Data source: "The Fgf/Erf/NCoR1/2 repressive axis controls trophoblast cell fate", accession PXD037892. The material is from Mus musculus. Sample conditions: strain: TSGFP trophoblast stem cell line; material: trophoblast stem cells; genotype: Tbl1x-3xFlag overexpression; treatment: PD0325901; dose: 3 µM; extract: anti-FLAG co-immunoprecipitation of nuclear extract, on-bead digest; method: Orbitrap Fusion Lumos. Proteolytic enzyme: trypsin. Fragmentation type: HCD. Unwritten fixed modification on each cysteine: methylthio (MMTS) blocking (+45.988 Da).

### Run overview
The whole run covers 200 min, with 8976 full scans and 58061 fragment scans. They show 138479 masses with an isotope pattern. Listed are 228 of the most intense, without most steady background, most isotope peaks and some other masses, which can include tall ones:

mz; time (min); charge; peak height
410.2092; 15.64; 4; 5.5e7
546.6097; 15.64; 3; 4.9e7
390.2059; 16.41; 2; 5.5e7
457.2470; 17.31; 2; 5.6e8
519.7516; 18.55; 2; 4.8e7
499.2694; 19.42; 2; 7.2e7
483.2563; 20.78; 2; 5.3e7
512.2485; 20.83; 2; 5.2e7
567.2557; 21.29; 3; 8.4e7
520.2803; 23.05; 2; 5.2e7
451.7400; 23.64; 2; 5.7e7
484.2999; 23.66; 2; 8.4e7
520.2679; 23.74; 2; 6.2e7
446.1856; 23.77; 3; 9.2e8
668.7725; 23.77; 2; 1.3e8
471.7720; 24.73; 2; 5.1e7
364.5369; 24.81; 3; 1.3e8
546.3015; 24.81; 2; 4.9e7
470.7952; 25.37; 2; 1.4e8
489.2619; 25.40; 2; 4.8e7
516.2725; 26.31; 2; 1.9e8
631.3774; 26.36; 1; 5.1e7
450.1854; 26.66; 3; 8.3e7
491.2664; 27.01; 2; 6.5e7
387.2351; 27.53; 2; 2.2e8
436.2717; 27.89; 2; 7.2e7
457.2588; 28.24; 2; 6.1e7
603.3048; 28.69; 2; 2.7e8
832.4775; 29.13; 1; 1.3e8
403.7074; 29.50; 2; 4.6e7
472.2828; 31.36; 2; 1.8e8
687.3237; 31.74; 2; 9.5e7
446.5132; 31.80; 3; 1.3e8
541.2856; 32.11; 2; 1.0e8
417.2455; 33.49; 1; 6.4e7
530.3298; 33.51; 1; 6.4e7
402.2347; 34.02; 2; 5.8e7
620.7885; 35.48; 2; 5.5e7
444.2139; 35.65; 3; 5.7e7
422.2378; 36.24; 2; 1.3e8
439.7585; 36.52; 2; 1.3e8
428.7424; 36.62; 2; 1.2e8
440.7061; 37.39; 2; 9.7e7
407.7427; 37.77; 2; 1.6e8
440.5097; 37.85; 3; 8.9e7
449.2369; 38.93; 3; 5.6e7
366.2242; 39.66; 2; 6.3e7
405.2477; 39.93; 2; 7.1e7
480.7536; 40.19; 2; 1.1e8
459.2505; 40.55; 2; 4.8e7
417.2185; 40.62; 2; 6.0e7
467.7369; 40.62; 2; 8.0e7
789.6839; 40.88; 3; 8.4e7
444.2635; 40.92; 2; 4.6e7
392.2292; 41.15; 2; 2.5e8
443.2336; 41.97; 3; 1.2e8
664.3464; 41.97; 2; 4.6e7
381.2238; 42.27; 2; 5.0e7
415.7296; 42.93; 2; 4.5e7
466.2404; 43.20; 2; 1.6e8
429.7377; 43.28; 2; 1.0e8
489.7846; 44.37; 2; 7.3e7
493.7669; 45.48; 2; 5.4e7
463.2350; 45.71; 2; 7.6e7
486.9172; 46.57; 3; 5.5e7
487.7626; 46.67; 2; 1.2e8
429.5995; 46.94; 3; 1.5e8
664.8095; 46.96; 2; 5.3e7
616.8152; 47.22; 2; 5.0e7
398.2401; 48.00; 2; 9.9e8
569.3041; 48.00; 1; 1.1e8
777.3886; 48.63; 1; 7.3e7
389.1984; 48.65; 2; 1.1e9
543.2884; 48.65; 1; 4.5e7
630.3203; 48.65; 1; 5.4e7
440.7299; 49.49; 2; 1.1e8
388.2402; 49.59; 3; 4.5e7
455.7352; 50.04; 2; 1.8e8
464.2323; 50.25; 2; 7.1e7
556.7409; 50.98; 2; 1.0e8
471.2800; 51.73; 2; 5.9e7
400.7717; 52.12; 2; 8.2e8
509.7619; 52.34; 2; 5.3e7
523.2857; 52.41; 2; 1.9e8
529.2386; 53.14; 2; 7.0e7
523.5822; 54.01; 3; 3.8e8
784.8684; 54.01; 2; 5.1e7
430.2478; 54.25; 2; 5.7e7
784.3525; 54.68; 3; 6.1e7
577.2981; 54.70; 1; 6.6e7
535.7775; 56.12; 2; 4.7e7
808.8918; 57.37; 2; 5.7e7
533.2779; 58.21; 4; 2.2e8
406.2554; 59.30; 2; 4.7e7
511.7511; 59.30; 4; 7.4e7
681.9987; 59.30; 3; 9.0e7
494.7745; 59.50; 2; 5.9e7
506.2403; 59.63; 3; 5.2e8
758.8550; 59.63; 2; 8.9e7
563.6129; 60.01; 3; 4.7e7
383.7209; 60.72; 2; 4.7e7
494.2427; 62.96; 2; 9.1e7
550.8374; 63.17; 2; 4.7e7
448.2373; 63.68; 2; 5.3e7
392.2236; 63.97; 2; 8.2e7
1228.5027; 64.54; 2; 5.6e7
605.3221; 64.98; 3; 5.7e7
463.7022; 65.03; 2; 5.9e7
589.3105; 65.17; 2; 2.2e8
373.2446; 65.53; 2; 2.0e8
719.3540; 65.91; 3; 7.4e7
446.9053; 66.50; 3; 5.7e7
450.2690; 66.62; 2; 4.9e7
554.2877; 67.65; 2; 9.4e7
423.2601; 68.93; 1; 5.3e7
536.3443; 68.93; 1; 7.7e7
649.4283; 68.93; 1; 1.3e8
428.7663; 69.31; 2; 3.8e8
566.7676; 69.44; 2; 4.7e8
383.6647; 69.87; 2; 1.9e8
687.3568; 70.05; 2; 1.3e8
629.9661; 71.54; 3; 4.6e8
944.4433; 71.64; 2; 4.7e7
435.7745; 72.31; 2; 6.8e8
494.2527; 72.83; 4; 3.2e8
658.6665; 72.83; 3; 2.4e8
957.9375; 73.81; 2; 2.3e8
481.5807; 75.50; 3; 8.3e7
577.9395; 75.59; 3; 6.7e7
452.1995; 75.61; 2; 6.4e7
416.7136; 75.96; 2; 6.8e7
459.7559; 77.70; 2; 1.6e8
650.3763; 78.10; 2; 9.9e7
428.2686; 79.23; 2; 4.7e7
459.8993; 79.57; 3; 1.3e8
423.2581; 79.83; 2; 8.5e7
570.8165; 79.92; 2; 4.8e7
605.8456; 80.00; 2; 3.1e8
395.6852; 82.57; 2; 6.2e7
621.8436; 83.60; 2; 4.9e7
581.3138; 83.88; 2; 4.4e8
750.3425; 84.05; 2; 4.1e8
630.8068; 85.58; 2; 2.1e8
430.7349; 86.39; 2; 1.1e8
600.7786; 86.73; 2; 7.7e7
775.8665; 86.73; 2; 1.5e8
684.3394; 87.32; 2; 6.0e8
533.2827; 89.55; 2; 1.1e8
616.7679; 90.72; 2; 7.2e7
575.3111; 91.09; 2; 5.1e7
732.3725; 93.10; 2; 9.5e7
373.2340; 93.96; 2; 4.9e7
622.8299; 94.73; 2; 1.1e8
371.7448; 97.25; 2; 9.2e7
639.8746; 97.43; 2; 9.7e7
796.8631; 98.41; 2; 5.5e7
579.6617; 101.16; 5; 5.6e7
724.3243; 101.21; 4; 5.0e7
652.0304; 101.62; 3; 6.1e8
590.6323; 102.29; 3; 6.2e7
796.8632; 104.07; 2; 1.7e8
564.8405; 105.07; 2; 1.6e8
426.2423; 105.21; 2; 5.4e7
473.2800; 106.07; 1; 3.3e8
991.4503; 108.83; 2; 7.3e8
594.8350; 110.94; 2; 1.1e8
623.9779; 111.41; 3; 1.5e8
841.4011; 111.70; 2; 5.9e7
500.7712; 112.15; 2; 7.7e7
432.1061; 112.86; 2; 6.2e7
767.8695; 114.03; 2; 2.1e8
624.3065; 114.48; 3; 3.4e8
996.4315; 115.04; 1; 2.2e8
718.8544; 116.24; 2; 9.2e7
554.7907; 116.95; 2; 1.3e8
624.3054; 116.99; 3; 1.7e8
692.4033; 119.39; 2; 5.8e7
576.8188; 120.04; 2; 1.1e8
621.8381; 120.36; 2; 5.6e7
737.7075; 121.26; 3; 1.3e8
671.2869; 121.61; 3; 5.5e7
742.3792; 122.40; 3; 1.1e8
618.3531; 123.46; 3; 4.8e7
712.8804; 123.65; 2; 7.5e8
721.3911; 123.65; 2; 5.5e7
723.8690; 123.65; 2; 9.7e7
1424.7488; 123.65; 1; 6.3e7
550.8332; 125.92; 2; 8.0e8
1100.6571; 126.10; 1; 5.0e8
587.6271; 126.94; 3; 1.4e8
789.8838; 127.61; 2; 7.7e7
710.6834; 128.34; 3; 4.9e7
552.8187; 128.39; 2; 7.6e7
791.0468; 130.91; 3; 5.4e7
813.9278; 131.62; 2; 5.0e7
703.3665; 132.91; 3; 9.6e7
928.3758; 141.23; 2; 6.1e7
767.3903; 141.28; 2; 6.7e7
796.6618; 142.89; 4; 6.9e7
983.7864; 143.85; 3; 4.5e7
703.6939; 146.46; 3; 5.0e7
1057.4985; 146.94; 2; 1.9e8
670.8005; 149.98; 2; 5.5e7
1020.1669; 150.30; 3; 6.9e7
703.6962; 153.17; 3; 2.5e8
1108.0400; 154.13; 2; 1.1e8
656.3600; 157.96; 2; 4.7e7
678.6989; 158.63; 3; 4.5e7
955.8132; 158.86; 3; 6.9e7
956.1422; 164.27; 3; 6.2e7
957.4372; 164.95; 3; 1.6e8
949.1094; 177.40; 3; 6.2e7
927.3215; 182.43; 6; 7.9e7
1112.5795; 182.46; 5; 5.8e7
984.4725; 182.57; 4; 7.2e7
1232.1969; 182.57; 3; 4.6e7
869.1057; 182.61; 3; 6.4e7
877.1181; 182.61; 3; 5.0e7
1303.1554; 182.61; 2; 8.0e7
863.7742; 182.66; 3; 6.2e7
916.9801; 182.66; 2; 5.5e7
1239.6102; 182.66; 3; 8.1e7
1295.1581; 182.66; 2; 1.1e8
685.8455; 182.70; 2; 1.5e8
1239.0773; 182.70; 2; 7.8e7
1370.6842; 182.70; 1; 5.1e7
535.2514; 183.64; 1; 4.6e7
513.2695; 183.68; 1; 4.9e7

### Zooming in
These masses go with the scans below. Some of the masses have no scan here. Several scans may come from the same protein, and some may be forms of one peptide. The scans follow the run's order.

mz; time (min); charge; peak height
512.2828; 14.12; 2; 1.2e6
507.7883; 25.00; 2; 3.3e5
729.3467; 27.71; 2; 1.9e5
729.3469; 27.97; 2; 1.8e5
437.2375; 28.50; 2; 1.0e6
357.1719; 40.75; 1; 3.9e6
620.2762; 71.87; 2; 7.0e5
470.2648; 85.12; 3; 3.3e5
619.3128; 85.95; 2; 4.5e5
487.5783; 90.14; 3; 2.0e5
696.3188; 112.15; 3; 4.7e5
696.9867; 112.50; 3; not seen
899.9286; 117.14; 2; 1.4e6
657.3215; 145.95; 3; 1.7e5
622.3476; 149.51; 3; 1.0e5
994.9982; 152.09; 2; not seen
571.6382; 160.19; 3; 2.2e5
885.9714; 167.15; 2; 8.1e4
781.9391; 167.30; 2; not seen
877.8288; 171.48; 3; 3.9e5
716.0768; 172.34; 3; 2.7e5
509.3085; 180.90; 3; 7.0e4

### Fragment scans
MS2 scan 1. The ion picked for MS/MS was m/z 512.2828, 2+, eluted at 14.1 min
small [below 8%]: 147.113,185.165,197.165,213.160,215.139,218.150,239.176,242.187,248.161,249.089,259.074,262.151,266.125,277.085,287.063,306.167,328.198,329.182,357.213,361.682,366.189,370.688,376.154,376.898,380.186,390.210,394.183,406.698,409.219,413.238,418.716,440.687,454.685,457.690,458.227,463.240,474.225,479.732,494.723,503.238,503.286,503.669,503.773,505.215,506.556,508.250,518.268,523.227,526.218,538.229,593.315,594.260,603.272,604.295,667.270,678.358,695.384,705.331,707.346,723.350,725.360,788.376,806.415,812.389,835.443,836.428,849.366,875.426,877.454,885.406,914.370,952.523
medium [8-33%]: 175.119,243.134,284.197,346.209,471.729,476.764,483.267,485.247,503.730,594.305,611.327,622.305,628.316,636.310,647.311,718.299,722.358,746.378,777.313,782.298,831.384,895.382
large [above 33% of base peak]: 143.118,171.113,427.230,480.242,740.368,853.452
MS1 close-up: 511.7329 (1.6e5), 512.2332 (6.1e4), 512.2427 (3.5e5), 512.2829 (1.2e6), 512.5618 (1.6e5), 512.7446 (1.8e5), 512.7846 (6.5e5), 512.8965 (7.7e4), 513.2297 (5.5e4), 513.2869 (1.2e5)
Peak assignments:
- a2, 143.12
- y1, 147.11
- b2, 171.11
- int(VI-CO), 185.17
- int(VI), 213.16
- int(IE-CO), 215.14
- y2, 218.15
- int(IE), 243.13
- int(QH), 266.13
- b3, 284.20
- y5^2, 306.17
- y3-H2O, 328.20
- y3-NH3, 329.18
- y3, 346.21
- y6-H2O^2, 361.68
- y6^2, 370.69
- int(QHQ), 394.18
- b4, 413.24
- y7-NH3^2, 418.72
- y7^2, 427.23
- y8^2, 476.76
- y4, 483.27
- prec-NH3^2, 503.77
- int(IEQH), 508.25
- int(EQHQ), 523.23
- y5-NH3, 594.31
- y5, 611.33
- b6, 678.36
- y6-H2O, 722.36
- y6, 740.37
- b7, 806.42
- y7-H2O, 835.44
- y7-NH3, 836.43
- y7, 853.45
- b8, 877.45
- y8, 952.52
Likeliest peptide: AVIEQHQAK (confidence 99%)
From: Nucleolar pre-ribosomal-associated protein 1 (Urb1, Q571H0)
Another precursor seems to contribute: M[+15.9949]EVEQQSR, charge 2, m/z 511.73; its peaks: y1 175.12, y2 262.15, b2 277.09, b3 376.15, y3 390.21, y4 518.27, y5 647.31, y6 746.38, y7 875.43

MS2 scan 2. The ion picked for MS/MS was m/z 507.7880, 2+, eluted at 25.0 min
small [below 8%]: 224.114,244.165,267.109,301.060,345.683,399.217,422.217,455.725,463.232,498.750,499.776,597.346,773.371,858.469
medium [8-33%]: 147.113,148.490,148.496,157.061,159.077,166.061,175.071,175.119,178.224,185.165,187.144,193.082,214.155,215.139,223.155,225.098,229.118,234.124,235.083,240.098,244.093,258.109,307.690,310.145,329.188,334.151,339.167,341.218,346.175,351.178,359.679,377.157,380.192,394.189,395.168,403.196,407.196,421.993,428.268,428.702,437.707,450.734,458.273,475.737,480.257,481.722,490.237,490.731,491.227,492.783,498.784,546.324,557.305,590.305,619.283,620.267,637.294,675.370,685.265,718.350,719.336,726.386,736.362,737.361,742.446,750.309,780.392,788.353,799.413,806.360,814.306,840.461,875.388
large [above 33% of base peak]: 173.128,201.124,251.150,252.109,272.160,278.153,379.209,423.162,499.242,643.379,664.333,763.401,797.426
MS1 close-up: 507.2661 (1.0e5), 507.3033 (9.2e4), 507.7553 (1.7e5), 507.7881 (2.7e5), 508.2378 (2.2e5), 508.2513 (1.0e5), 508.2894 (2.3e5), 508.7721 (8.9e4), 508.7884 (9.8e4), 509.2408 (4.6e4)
Peak assignments:
- a2, 173.13
- y1, 175.12
- b2, 201.12
- a3, 244.17
- b3, 272.16
- y5^2, 307.69
- y7-NH3^2, 399.22
- y4, 458.27
- prec-H2O^2, 498.78
- b5, 557.31
- y5-NH3, 597.35
- y6-NH3, 726.39
- y7-NH3, 797.43
- b8, 840.46
Likeliest peptide: SLAERPVSR (confidence 95%)
From: Nucleolar pre-ribosomal-associated protein 1 (Urb1, Q571H0)
Another precursor seems to contribute: NHVASVEMK, charge 2, m/z 507.76; its peaks: y1 147.11, b2 252.11, y2 278.15, b3 351.18, y3 407.20, b4 422.22, y6 664.33, b7 737.36, y7 763.40

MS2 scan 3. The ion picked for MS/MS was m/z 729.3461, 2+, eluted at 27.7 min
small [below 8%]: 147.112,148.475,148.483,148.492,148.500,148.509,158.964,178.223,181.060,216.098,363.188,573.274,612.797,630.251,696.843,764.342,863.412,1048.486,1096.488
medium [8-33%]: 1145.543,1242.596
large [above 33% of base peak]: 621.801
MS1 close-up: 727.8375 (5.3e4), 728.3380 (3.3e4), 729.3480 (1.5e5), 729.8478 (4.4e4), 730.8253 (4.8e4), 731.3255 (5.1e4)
Peak assignments:
- y1, 147.11
- b2, 216.10
- y3, 363.19
- y11^2, 573.27
- y12-H2O^2, 612.80
- y12^2, 621.80
- y7, 764.34
- y8, 863.41
- y10, 1048.49
- y11, 1145.54
- y12, 1242.60
Likeliest peptide: SQPPGQVGSQESEK (confidence 99%)
From: Nucleolar pre-ribosomal-associated protein 1 (Urb1, Q571H0)

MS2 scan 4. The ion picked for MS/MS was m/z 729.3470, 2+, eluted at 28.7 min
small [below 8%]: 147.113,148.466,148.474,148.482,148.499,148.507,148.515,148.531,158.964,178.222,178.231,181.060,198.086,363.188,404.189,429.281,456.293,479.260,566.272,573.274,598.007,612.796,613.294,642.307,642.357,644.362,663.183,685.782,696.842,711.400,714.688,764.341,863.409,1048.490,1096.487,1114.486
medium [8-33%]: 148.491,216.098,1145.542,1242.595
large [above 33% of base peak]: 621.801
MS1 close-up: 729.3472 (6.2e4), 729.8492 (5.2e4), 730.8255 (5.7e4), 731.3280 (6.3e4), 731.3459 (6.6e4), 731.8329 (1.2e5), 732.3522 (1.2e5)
The same precursor as scan 3. Recurring here: that scan's y3, y7, y8, y10, y11, y11^2, y12 and y12^2.
Peak assignments:
- y1, 147.11
- b2-H2O, 198.09
- b2, 216.10
- y3, 363.19
- int(PPGQV), 479.26
- y11^2, 573.27
- y12-H2O^2, 612.80
- y12-NH3^2, 613.29
- y12^2, 621.80
- y7, 764.34
- y8, 863.41
- y10, 1048.49
- y11, 1145.54
- y12, 1242.60
Likeliest peptide: SQPPGQVGSQESEK (confidence 99%)
From: Nucleolar pre-ribosomal-associated protein 1 (Urb1, Q571H0)

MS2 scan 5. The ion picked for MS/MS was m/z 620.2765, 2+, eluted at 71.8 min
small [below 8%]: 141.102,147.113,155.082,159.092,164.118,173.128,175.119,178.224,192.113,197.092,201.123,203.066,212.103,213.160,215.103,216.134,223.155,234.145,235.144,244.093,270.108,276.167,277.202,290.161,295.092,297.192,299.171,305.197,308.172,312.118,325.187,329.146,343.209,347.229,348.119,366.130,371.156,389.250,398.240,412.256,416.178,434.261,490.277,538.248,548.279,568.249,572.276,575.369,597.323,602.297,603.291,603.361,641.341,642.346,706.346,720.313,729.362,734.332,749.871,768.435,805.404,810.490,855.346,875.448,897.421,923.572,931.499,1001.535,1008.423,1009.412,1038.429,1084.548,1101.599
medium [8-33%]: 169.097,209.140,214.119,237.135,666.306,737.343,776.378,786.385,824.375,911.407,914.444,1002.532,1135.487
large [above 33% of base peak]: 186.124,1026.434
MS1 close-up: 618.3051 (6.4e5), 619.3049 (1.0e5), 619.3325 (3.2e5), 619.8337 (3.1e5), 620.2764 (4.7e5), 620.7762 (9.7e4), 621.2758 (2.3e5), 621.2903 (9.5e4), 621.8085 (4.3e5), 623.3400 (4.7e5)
Peak assignments:
- y1, 175.12
- a2, 186.12
- b2-NH3, 197.09
- int(DS), 203.07
- b2, 214.12
- int(VD), 215.10
- y2, 276.17
- b3-NH3, 312.12
- b3, 329.15
- y3, 389.25
- b4, 416.18
- y4, 538.25
- y5, 666.31
- y6-NH3, 720.31
- y6, 737.34
- y7, 824.38
- y8, 911.41
- y9-H2O, 1008.42
- y9-NH3, 1009.41
- y9, 1026.43
Likeliest peptide: NVDSSAQCLTR (confidence 99%)
From: Nucleolar pre-ribosomal-associated protein 1 (Urb1, Q571H0)

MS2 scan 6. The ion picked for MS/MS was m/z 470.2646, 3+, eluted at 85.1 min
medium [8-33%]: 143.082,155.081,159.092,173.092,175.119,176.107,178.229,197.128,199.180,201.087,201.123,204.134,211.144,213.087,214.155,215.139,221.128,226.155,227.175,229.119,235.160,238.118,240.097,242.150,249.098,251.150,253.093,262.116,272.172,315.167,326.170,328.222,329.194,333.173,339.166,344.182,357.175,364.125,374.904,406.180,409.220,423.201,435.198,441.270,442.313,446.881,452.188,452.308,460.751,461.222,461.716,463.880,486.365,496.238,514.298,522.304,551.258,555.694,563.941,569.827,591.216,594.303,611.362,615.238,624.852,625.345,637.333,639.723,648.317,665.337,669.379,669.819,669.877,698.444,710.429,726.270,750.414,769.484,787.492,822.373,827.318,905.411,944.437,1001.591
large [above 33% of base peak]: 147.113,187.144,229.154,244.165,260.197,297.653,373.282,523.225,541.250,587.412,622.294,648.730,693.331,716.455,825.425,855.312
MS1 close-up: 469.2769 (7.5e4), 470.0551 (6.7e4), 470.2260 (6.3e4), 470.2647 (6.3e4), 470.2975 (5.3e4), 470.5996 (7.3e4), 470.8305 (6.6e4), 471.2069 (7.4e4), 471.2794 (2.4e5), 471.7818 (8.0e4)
Peak assignments:
- b2, 143.08
- y1, 147.11
- y3^2, 187.14
- y2, 260.20
- b5^2, 262.12
- int(ETI-H2O), 326.17
- int(TIL), 328.22
- int(ETI), 344.18
- y3, 373.28
- int(HDVA), 423.20
- int(AQHD), 452.19
- y4, 486.37
- b5, 523.23
- y10^2, 569.83
- y5, 587.41
- a6, 594.30
- b6, 622.29
- y11-H2O^2, 624.85
- y11-NH3^2, 625.35
- a7, 665.34
- y12^2, 669.38
- y12^2 13C, 669.88
- b7, 693.33
- y6-H2O, 698.44
- y6, 716.46
- y7-H2O, 769.48
- y7, 787.49
- b8, 822.37
- b9-H2O, 905.41
- y9, 1001.59
Likeliest peptide: AAQHDVAETILLK (confidence 99%)
From: Nucleolar pre-ribosomal-associated protein 1 (Urb1, Q571H0)

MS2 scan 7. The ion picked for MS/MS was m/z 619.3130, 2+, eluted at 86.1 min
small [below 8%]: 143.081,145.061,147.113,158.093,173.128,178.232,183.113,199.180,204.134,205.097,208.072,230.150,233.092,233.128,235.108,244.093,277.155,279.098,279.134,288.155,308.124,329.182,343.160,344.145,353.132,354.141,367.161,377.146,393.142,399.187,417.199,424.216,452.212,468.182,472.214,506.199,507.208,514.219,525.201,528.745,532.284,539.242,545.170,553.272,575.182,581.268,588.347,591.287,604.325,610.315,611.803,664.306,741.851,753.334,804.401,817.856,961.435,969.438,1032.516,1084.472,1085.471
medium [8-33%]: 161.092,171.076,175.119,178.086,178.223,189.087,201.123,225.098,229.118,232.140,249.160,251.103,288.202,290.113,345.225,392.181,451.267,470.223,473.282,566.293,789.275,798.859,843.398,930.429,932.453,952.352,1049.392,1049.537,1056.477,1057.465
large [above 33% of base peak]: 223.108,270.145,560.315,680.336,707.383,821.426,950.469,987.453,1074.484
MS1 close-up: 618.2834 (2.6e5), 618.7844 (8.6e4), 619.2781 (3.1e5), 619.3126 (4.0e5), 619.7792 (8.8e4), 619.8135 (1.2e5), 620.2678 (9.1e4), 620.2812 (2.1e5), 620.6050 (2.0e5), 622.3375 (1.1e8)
Peak assignments:
- y1-NH3, 158.09
- a2, 161.09
- b2-H2O, 171.08
- y1, 175.12
- b2, 189.09
- y2, 232.14
- b3-H2O, 270.15
- b3, 288.16
- int(SQL), 329.18
- int(VEN), 343.16
- y3, 345.23
- b4-H2O, 399.19
- b4, 417.20
- y4, 473.28
- b5-NH3, 514.22
- y5, 560.32
- y6, 707.38
- y7-NH3, 804.40
- y7, 821.43
- y8-H2O, 932.45
- y8, 950.47
- y9-NH3, 1032.52
- y9, 1049.54
Likeliest peptide: STVENFSQLGR (confidence 99%)
From: Nucleolar pre-ribosomal-associated protein 1 (Urb1, Q571H0)
Another precursor seems to contribute: YSGSYNDYLR, charge 2, m/z 619.28; its peaks: b2 251.10, y2 288.20, b3 308.12, y3 451.27, y4 566.29, y5 680.34, y6 843.40, y7 930.43, y8 987.45, y9 1074.48

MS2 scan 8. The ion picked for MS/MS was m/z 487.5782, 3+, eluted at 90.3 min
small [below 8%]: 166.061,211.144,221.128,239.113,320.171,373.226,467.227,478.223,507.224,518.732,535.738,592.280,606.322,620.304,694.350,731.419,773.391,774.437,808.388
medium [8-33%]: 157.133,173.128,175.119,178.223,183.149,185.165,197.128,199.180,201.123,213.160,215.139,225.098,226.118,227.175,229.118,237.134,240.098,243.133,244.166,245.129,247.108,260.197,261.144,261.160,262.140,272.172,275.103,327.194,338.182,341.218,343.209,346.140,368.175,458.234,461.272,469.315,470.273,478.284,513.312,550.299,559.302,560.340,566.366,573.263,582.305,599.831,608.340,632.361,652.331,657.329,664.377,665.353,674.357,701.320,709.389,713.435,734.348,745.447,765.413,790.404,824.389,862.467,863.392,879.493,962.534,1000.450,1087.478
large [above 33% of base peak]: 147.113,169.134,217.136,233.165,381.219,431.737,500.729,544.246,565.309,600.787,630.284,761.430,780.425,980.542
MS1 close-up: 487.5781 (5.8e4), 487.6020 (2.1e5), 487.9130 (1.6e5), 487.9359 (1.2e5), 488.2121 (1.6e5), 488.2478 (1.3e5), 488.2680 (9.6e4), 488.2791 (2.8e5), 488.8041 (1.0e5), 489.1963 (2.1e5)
Peak assignments:
- y1, 147.11
- a2, 233.17
- b2, 261.16
- y2, 262.14
- int(LSH-H2O), 320.17
- int(LSH), 338.18
- b4, 461.27
- int(LSHE), 467.23
- y8^2, 500.73
- y4, 507.22
- y9-NH3^2, 535.74
- y9^2, 544.25
- y10^2, 600.79
- y5, 620.30
- y11^2, 657.33
- y6, 734.35
- b7-NH3, 824.39
- y7, 863.39
- y8, 1000.45
- y9, 1087.48
Likeliest peptide: FLLSHENLNMDK (confidence 99%)
From: Nucleolar pre-ribosomal-associated protein 1 (Urb1, Q571H0)

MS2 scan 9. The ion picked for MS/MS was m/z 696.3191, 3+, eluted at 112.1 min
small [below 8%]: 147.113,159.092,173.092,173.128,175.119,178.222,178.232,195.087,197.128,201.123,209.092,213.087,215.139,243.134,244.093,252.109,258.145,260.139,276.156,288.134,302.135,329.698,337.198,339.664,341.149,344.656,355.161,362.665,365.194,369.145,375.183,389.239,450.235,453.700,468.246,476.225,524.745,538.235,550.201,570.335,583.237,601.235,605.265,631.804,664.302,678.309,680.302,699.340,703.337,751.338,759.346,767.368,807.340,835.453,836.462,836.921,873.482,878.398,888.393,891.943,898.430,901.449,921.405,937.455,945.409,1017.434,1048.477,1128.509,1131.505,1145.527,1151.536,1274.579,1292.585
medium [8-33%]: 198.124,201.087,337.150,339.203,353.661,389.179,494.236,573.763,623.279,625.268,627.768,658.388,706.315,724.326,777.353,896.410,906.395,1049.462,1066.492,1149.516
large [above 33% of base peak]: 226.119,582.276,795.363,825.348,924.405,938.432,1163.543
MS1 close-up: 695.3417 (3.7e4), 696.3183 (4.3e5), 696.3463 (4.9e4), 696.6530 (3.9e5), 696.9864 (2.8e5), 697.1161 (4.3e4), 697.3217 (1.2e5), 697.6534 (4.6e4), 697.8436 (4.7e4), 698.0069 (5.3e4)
Peak assignments:
- y1, 147.11
- int(TA), 173.09
- b2, 195.09
- int(PQ-CO), 198.12
- int(AE), 201.09
- int(LE-CO), 215.14
- int(PQ), 226.12
- int(LE), 243.13
- b3, 252.11
- y2-H2O, 258.15
- y2, 276.16
- int(ETA), 302.14
- int(EPQ-H2O), 337.15
- a4, 337.20
- int(PQL), 339.20
- b7-H2O^2, 353.66
- int(EPQ), 355.16
- b7^2, 362.67
- b4, 365.19
- b8-H2O^2, 389.18
- y3, 389.24
- b9-H2O^2, 453.70
- int(EPQL), 468.25
- b5-H2O, 476.23
- b5, 494.24
- y9-H2O^2, 524.75
- y4, 538.24
- y10-NH3^2, 573.76
- y10^2, 582.28
- b6-H2O, 605.27
- b6, 623.28
- y5, 625.27
- b12^2, 631.80
- b7-H2O, 706.32
- b7, 724.33
- a8, 767.37
- b8-H2O, 777.35
- b8, 795.36
- y7-H2O, 807.34
- y7, 825.35
- a9, 896.41
- b17^2, 906.40
- y8-NH3, 921.41
- b9, 924.41
- y8, 938.43
- y9-H2O, 1048.48
- y9-NH3, 1049.46
- y9, 1066.49
- b11-H2O, 1131.51
- y10-H2O, 1145.53
- b11, 1149.52
- y10, 1163.54
- y11-H2O, 1274.58
- y11, 1292.59
Likeliest peptide: HGGLEETAEPQLEASCLEK (confidence 99%)
From: Nucleolar pre-ribosomal-associated protein 1 (Urb1, Q571H0)

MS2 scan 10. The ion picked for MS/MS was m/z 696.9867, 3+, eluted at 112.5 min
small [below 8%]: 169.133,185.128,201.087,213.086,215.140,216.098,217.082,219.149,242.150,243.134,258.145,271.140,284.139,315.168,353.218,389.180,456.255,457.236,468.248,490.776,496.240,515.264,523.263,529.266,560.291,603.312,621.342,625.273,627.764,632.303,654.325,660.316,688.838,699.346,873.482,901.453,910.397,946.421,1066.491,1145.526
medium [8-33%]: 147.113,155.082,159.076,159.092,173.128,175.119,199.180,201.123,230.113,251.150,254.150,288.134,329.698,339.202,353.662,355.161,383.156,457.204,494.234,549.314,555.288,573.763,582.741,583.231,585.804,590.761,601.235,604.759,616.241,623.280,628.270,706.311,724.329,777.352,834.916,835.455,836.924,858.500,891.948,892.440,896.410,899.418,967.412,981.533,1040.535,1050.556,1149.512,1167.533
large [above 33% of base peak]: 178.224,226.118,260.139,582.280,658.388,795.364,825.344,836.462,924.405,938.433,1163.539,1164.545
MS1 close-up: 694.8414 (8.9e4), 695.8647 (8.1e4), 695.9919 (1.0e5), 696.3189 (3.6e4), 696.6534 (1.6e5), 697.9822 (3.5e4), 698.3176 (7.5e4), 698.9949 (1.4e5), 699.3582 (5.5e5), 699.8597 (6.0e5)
Peak assignments:
- y1, 147.11
- y2-H2O, 258.15
- int(PQL), 339.20
- b7-H2O^2, 353.66
- int(EPQ), 355.16
- b8-H2O^2, 389.18
- int(EPQL), 468.25
- b5, 494.23
- y10-NH3^2, 573.76
- y10^2, 582.28
- b6, 623.28
- y5, 625.27
- b7-H2O, 706.31
- b7, 724.33
- b8-H2O, 777.35
- b8, 795.36
- y7, 825.34
- a9, 896.41
- b9, 924.41
- y8, 938.43
- y9, 1066.49
- y10-H2O, 1145.53
- b11, 1149.51
- y10, 1163.54
- y10 13C, 1164.55
Likeliest peptide: HGGLEETAEPQLEASCLEK selected as M+2 (confidence 99%)
From: Nucleolar pre-ribosomal-associated protein 1 (Urb1, Q571H0)

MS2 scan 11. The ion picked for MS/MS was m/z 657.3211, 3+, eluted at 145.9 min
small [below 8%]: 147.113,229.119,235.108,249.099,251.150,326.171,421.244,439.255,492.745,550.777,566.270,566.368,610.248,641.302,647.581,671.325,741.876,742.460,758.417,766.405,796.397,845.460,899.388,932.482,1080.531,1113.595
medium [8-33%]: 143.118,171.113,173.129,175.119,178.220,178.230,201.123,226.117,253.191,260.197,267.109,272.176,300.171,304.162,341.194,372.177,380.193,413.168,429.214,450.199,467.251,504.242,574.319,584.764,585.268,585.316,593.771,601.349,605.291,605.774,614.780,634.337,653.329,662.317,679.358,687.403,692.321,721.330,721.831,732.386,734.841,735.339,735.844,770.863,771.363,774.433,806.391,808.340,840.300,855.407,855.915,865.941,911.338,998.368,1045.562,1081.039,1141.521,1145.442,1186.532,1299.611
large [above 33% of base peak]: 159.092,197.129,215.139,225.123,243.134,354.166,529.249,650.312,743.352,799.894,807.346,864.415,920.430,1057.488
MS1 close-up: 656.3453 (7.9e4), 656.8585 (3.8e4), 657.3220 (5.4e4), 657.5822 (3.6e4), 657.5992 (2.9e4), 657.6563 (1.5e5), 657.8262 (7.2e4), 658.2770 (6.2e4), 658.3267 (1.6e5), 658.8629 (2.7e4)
Peak assignments:
- immonium W, 159.09
- y1, 175.12
- int(LD-CO), 201.12
- a2, 215.14
- b2-H2O, 225.12
- int(LD), 229.12
- b2, 243.13
- int(EH-H2O), 249.10
- int(HL), 251.15
- int(EH), 267.11
- int(LW-CO), 272.18
- int(LW), 300.17
- y2, 304.16
- b3-H2O, 354.17
- b3, 372.18
- int(LEH), 380.19
- int(ELW), 429.21
- b4-H2O, 467.25
- y4, 504.24
- y9^2, 529.25
- int(WLEH), 566.27
- y10-H2O^2, 584.76
- y10-H2O^2 13C, 585.27
- y10^2, 593.77
- y5, 605.29
- y11-H2O^2, 641.30
- y11^2, 650.31
- b5-H2O, 653.33
- y6, 692.32
- y12-NH3^2, 734.84
- y12-NH3^2 13C, 735.34
- y12-NH3^2 13C2, 735.84
- y12^2, 743.35
- y13^2, 799.89
- y7, 807.35
- y14-H2O^2, 855.41
- y14-H2O^2 13C, 855.92
- y14^2, 864.42
- y8, 920.43
- y9, 1057.49
- y10, 1186.53
- y11, 1299.61
Likeliest peptide: ELELWLEHLDSTAEER (confidence 99%)
From: Nucleolar pre-ribosomal-associated protein 1 (Urb1, Q571H0)

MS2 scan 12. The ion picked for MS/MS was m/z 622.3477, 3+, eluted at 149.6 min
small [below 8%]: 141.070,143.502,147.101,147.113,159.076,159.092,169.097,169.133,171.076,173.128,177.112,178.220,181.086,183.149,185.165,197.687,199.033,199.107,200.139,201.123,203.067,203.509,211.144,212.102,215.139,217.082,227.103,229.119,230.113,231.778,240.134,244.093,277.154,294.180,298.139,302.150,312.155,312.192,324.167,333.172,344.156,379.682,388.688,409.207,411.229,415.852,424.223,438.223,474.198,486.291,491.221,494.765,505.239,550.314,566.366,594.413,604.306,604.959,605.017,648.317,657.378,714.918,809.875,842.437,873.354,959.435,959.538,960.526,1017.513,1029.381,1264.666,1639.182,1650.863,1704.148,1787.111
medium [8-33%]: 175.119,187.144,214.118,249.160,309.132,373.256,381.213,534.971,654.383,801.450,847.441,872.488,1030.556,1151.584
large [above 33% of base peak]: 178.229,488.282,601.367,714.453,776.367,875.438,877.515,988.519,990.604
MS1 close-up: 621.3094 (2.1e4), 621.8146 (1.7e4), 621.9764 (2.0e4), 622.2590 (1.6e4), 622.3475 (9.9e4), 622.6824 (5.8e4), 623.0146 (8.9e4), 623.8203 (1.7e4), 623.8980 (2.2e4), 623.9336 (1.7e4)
Peak assignments:
- y1, 175.12
- int(LD-CO), 201.12
- int(LD), 229.12
- int(LY-CO), 249.16
- int(LY), 277.15
- int(QSQ), 344.16
- y3, 373.26
- b6-H2O^2, 379.68
- b6^2, 388.69
- b7^2, 438.22
- y4, 488.28
- b8^2, 494.77
- y5, 601.37
- b5, 648.32
- y6, 714.45
- b6, 776.37
- a7, 847.44
- b7, 875.44
- y7, 877.52
- a8, 960.53
- b8, 988.52
- y8, 990.60
- b9, 1151.58
- b10, 1264.67
Likeliest peptide: FREQSQVLYLLDVVR (confidence 99%)
From: Nucleolar pre-ribosomal-associated protein 1 (Urb1, Q571H0)

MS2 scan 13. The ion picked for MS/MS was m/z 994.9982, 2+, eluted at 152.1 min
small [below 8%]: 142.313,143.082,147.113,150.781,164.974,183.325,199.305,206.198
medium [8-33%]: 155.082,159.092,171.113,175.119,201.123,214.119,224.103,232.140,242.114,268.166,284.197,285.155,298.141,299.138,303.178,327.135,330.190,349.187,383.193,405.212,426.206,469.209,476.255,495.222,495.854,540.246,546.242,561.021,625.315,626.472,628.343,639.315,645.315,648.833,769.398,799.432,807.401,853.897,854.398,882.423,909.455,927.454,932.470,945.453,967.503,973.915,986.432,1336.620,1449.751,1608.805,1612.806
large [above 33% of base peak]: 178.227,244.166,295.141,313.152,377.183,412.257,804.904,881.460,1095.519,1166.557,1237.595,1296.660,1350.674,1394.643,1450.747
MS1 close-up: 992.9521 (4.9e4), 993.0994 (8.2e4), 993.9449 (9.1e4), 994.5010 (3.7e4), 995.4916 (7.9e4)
Peak assignments:
- b2, 143.08
- y1, 175.12
- b3, 214.12
- int(VLA), 284.20
- y3, 303.18
- a4, 349.19
- b4, 377.18
- int(YYV), 426.21
- int(AAYY), 469.21
- b5, 540.25
- b6, 639.32
- y7, 769.40
- y8, 932.47
- y9, 1095.52
- y10, 1166.56
- y11, 1237.60
- y12, 1350.67
- y13, 1449.75
- y13 13C, 1450.75
- y14, 1612.81
Likeliest peptide: AAAYYVLAAYYSHLEGAR (confidence 99%)
From: Nucleolar pre-ribosomal-associated protein 1 (Urb1, Q571H0)

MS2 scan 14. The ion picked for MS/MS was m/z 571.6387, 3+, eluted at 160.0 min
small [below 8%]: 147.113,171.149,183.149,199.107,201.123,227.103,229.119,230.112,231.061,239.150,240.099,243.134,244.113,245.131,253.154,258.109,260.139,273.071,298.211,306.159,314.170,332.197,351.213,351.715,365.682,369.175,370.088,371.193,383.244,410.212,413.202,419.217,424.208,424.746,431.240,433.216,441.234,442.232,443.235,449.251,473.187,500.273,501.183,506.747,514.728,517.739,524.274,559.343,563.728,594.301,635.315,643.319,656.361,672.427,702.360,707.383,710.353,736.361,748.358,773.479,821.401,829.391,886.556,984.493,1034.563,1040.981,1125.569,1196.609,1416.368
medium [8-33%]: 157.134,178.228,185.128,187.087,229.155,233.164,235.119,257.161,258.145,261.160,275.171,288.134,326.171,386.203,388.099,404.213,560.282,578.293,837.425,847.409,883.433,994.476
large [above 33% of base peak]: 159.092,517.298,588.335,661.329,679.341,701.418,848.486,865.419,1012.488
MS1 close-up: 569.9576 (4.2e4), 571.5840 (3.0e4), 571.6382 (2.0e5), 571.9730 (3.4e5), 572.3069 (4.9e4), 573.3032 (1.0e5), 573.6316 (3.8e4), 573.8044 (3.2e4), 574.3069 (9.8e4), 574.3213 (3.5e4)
Peak assignments:
- y1, 147.11
- int(LA-CO), 157.13
- immonium W, 159.09
- int(LA), 185.13
- int(PT), 199.11
- int(EQ-CO), 230.11
- int(FL-CO), 233.16
- b2, 235.12
- int(EQ-H2O), 240.10
- int(LE), 243.13
- y2-H2O, 257.16
- int(EQ), 258.11
- y2-NH3, 258.15
- int(TW-CO), 260.14
- int(FL), 261.16
- y2, 275.17
- int(TW), 288.13
- int(LAL), 298.21
- int(ALE), 314.17
- int(FLA), 332.20
- y6^2, 351.21
- int(LEQ), 371.19
- y3-H2O, 386.20
- y3, 404.21
- b7-H2O^2, 424.21
- y7^2, 424.75
- b4-H2O, 431.24
- b7^2, 433.22
- int(PTLE), 441.23
- int(ALEQ), 442.23
- b4, 449.25
- y4-NH3, 500.27
- b8^2, 506.75
- y4, 517.30
- b5-H2O, 560.28
- b5, 578.29
- y5, 588.34
- b6-H2O, 661.33
- b6, 679.34
- y6, 701.42
- a7, 837.43
- b7-H2O, 847.41
- y7, 848.49
- b7, 865.42
- a8, 984.49
- b8-H2O, 994.48
- b8, 1012.49
- y8, 1034.56
- b9, 1125.57
- b10, 1196.61
Likeliest peptide: HPTLETWFLALEQK (confidence 99%)
From: Nucleolar pre-ribosomal-associated protein 1 (Urb1, Q571H0)

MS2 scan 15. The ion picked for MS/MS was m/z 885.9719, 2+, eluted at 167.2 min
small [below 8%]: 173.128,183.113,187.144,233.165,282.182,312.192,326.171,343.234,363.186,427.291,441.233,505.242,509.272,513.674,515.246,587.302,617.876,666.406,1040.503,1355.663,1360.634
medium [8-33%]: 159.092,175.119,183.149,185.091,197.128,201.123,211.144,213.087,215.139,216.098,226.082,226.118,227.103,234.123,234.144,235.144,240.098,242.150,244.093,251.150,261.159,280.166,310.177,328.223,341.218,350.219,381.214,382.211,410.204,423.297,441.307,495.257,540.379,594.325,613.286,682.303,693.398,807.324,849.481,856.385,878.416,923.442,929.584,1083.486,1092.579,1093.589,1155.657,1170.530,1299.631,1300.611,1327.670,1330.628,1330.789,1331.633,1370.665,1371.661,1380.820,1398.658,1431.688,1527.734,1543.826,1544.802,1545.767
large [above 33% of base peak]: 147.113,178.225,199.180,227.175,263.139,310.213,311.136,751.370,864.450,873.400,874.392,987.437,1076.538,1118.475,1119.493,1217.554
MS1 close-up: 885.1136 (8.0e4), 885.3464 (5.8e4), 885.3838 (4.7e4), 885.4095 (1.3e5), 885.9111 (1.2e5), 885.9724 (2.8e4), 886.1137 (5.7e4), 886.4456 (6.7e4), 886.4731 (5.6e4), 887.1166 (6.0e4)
Peak assignments:
- y1, 147.11
- a2, 199.18
- b2, 227.18
- int(LLT-H2O), 310.21
- int(LLT), 328.22
- y3, 363.19
- b4-H2O, 423.30
- int(LTLV), 427.29
- b4, 441.31
- y5, 613.29
- y7-NH3, 856.39
- y7, 873.40
- y8, 987.44
- y9, 1118.48
- y10, 1217.55
- y11, 1330.63
- y11 13C, 1331.63
- y12, 1431.69
- y13-NH3, 1527.73
Likeliest peptide: ILLTLVMNPYSYTDK (confidence 99%)
From: Nucleolar pre-ribosomal-associated protein 1 (Urb1, Q571H0)
Another precursor seems to contribute: NEGDDFGWGVVVNFSK, charge 2, m/z 885.41; its peaks: y2 234.14, b2 244.09, y3 381.21, y4 495.26, y5 594.33, y6 693.40, y8 849.48, y10 1092.58

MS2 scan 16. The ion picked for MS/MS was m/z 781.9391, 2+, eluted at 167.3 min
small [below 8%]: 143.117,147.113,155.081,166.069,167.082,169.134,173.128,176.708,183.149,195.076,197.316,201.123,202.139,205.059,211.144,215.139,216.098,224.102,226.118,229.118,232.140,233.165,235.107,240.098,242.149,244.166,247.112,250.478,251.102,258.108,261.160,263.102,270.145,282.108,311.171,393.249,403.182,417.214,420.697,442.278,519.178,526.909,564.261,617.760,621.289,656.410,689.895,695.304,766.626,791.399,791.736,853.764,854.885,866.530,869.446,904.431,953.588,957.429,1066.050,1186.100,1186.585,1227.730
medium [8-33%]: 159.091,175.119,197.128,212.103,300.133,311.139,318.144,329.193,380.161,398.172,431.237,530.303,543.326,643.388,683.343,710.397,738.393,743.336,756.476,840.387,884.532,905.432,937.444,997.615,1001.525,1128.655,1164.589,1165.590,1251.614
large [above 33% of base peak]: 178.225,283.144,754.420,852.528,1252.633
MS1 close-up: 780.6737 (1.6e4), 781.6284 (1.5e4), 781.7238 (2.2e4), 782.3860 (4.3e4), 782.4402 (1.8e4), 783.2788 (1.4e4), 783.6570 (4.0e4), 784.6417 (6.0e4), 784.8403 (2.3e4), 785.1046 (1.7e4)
Peak assignments:
- y1, 175.12
- y2, 232.14
- b2, 235.11
- b3-H2O, 318.14
- b4-H2O, 417.21
- y4, 431.24
- y5, 530.30
- y6, 643.39
- y7, 756.48
- y8, 884.53
- y9, 997.62
- y10, 1128.66
- y11, 1227.73
Likeliest peptide: FSTVMLQLLVAQGR (confidence 99%)
From: Nucleolar pre-ribosomal-associated protein 1 (Urb1, Q571H0)
Another precursor seems to contribute: YFSYCPVITIPGR, charge 2, m/z 781.38; its peaks: b2 311.14, y3 329.19, b3 398.17, y4 442.28, y5 543.33, y6 656.41, y8 852.53, y9 1001.53, y10 1164.59, y11 1251.61

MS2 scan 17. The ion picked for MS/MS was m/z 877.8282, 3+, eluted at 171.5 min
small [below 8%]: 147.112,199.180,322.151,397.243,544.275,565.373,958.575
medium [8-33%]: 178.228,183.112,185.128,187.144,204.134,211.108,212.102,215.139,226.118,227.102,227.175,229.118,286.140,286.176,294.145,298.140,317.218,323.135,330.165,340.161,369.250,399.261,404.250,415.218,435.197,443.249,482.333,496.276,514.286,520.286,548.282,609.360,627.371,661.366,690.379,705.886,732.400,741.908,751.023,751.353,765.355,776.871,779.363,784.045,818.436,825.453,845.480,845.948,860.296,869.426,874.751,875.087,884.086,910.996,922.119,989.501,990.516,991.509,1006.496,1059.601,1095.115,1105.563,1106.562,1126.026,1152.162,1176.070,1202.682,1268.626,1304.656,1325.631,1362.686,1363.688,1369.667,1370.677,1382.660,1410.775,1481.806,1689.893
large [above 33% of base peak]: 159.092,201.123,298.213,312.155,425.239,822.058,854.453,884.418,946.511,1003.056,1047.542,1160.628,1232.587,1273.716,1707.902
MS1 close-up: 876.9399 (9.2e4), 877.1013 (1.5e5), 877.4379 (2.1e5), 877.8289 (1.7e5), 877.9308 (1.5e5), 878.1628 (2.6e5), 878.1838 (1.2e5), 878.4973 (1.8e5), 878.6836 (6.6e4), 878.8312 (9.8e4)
Peak assignments:
- y1, 147.11
- int(LA), 185.13
- int(TL-CO), 187.14
- int(LL-CO), 199.18
- a2, 201.12
- y2, 204.13
- b2-H2O, 211.11
- int(TL), 215.14
- int(PE), 227.10
- int(LL), 227.18
- b2, 229.12
- int(TLA), 286.18
- int(PEA), 298.14
- int(LAL), 298.21
- b3-H2O, 312.16
- y3, 317.22
- b3, 330.17
- int(ALLA), 369.25
- int(TLAL), 399.26
- y4, 404.25
- b4-H2O, 425.24
- int(PEAH), 435.20
- b4, 443.25
- b5-H2O, 496.28
- b5, 514.29
- int(PEAHL), 548.28
- b6-H2O, 609.36
- b6, 627.37
- int(PEAHLL), 661.37
- y7, 690.38
- y13^2, 705.89
- y14-H2O^2, 732.40
- y8, 818.44
- y16-NH3^2, 845.95
- y16^2, 854.45
- y17^2, 911.00
- y19^2, 1003.06
- y10, 1047.54
- y20^2, 1059.60
- y21^2, 1095.12
- y11, 1160.63
- y12, 1273.72
- y13, 1410.78
- y14, 1481.81
- y16-H2O, 1689.89
- y16, 1707.90
Likeliest peptide: EVTLALLALPEAHLLTQQGTQSLGK (confidence 99%)
From: Nucleolar pre-ribosomal-associated protein 1 (Urb1, Q571H0)

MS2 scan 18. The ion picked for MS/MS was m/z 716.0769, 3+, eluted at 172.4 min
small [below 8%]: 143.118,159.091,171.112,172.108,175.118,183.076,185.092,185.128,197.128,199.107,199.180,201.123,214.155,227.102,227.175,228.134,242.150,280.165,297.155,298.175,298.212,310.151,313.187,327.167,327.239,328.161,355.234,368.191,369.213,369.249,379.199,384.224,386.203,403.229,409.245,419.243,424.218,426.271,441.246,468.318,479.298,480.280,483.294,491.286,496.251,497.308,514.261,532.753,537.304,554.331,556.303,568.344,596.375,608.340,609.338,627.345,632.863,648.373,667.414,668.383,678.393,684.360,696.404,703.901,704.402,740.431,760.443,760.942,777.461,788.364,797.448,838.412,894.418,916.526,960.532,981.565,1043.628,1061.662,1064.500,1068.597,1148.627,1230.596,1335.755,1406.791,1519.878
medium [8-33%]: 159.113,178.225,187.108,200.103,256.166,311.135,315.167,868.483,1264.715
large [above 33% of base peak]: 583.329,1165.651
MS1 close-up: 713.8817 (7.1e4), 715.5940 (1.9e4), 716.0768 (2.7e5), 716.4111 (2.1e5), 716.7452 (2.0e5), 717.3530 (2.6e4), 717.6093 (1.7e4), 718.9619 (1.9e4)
Peak assignments:
- int(AV-CO), 143.12
- a2, 159.11
- int(AV), 171.11
- int(QA-CO), 172.11
- y1, 175.12
- int(PS), 185.09
- int(LA), 185.13
- b2, 187.11
- int(VP), 197.13
- int(LL-CO), 199.18
- int(QA), 200.10
- int(SL), 201.12
- int(QL-CO), 214.16
- int(LL), 227.18
- int(VQ), 228.13
- int(QL), 242.15
- int(LAA), 256.17
- int(PSL-H2O), 280.17
- b3-H2O, 297.16
- int(PSL), 298.18
- int(LLA), 298.21
- int(AQL), 313.19
- b3, 315.17
- int(QAQ), 328.16
- int(QLL), 355.23
- b4-H2O, 368.19
- int(PSLA), 369.21
- int(LLAA), 369.25
- b4, 386.20
- y3, 419.24
- int(AQLL), 426.27
- int(QAQL), 441.25
- y8^2, 491.29
- b5-H2O, 496.25
- b5, 514.26
- y4, 556.30
- y10^2, 583.33
- b6-H2O, 609.34
- b6, 627.35
- y11^2, 632.86
- y12^2, 668.38
- y5, 684.36
- y13^2, 703.90
- y13^2 13C, 704.40
- b7, 740.43
- y14^2, 760.44
- y14^2 13C, 760.94
- y6, 797.45
- y7, 868.48
- y17^2, 916.53
- b10, 981.57
- y9, 1068.60
- b12-NH3, 1148.63
- b12, 1165.65
- y11, 1264.72
- y12, 1335.76
- y13, 1406.79
- y14, 1519.88
Likeliest peptide: SVQAQLLAAVPSLALQHMLR (confidence 99%)
From: Nucleolar pre-ribosomal-associated protein 1 (Urb1, Q571H0)

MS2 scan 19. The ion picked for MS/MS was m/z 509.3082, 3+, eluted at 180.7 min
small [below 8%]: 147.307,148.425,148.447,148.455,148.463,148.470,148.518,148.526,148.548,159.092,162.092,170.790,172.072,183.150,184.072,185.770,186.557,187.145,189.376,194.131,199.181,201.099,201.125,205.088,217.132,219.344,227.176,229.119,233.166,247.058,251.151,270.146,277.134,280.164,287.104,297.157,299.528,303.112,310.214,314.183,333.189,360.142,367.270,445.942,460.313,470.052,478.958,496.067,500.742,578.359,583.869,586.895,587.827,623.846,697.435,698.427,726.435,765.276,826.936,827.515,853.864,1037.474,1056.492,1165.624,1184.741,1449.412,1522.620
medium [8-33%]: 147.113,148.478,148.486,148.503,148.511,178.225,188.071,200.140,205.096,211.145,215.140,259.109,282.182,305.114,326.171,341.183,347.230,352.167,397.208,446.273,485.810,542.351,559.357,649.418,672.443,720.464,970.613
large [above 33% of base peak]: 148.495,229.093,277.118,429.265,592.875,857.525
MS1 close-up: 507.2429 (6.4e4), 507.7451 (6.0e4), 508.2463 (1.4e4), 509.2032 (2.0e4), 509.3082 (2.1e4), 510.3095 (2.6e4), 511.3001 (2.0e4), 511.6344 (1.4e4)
Peak assignments:
- y1, 147.11
- a3, 201.10
- b3, 229.09
- y3, 347.23
- y7^2, 429.27
- y4, 460.31
- y8^2, 485.81
- y9^2, 542.35
- y10-H2O^2, 583.87
- y10^2, 592.88
- y11^2, 649.42
- y12-H2O^2, 697.44
- y6, 720.46
- y13-NH3^2, 726.44
- y7, 857.53
- y8, 970.61
- y10, 1184.74
Likeliest peptide: GGNLTLLHFLLSLK (confidence 99%)
From: Nucleolar pre-ribosomal-associated protein 1 (Urb1, Q571H0)

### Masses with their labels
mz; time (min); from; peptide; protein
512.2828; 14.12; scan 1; AVIEQHQAK; Urb1
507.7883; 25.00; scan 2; SLAERPVSR; Urb1
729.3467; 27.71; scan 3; SQPPGQVGSQESEK; Urb1
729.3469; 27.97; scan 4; SQPPGQVGSQESEK; Urb1
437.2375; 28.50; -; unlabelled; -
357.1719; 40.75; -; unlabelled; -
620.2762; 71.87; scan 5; NVDSSAQCLTR; Urb1
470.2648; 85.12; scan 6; AAQHDVAETILLK; Urb1
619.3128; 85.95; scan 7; STVENFSQLGR; Urb1
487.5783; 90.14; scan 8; FLLSHENLNMDK; Urb1
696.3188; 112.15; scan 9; HGGLEETAEPQLEASCLEK; Urb1
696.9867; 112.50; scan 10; HGGLEETAEPQLEASCLEK selected as M+2; Urb1
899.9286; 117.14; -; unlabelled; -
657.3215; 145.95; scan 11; ELELWLEHLDSTAEER; Urb1
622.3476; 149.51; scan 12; FREQSQVLYLLDVVR; Urb1
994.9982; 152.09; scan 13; AAAYYVLAAYYSHLEGAR; Urb1
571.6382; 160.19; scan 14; HPTLETWFLALEQK; Urb1
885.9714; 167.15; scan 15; ILLTLVMNPYSYTDK; Urb1
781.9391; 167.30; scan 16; FSTVMLQLLVAQGR; Urb1
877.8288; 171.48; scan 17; EVTLALLALPEAHLLTQQGTQSLGK; Urb1
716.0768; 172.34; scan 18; SVQAQLLAAVPSLALQHMLR; Urb1
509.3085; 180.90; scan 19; GGNLTLLHFLLSLK; Urb1

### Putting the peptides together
- Scans 1, 2, 3, 4, 5, 6, 7, 8, 9, 10, 11, 12, 13, 14, 15, 16, 17, 18 and 19: 17 peptides of Nucleolar pre-ribosomal-associated protein 1 (Urb1, Q571H0). These scans cover residues 335-348, 543-555, 677-692, 703-717, 906-925, 936-946, 1015-1028, 1120-1144, 1683-1715, 1754-1765, 1895-1908, 1999-2007, 2035-2053, 2106-2114, 2172-2185 and 2262-2272 of its 2274 residues.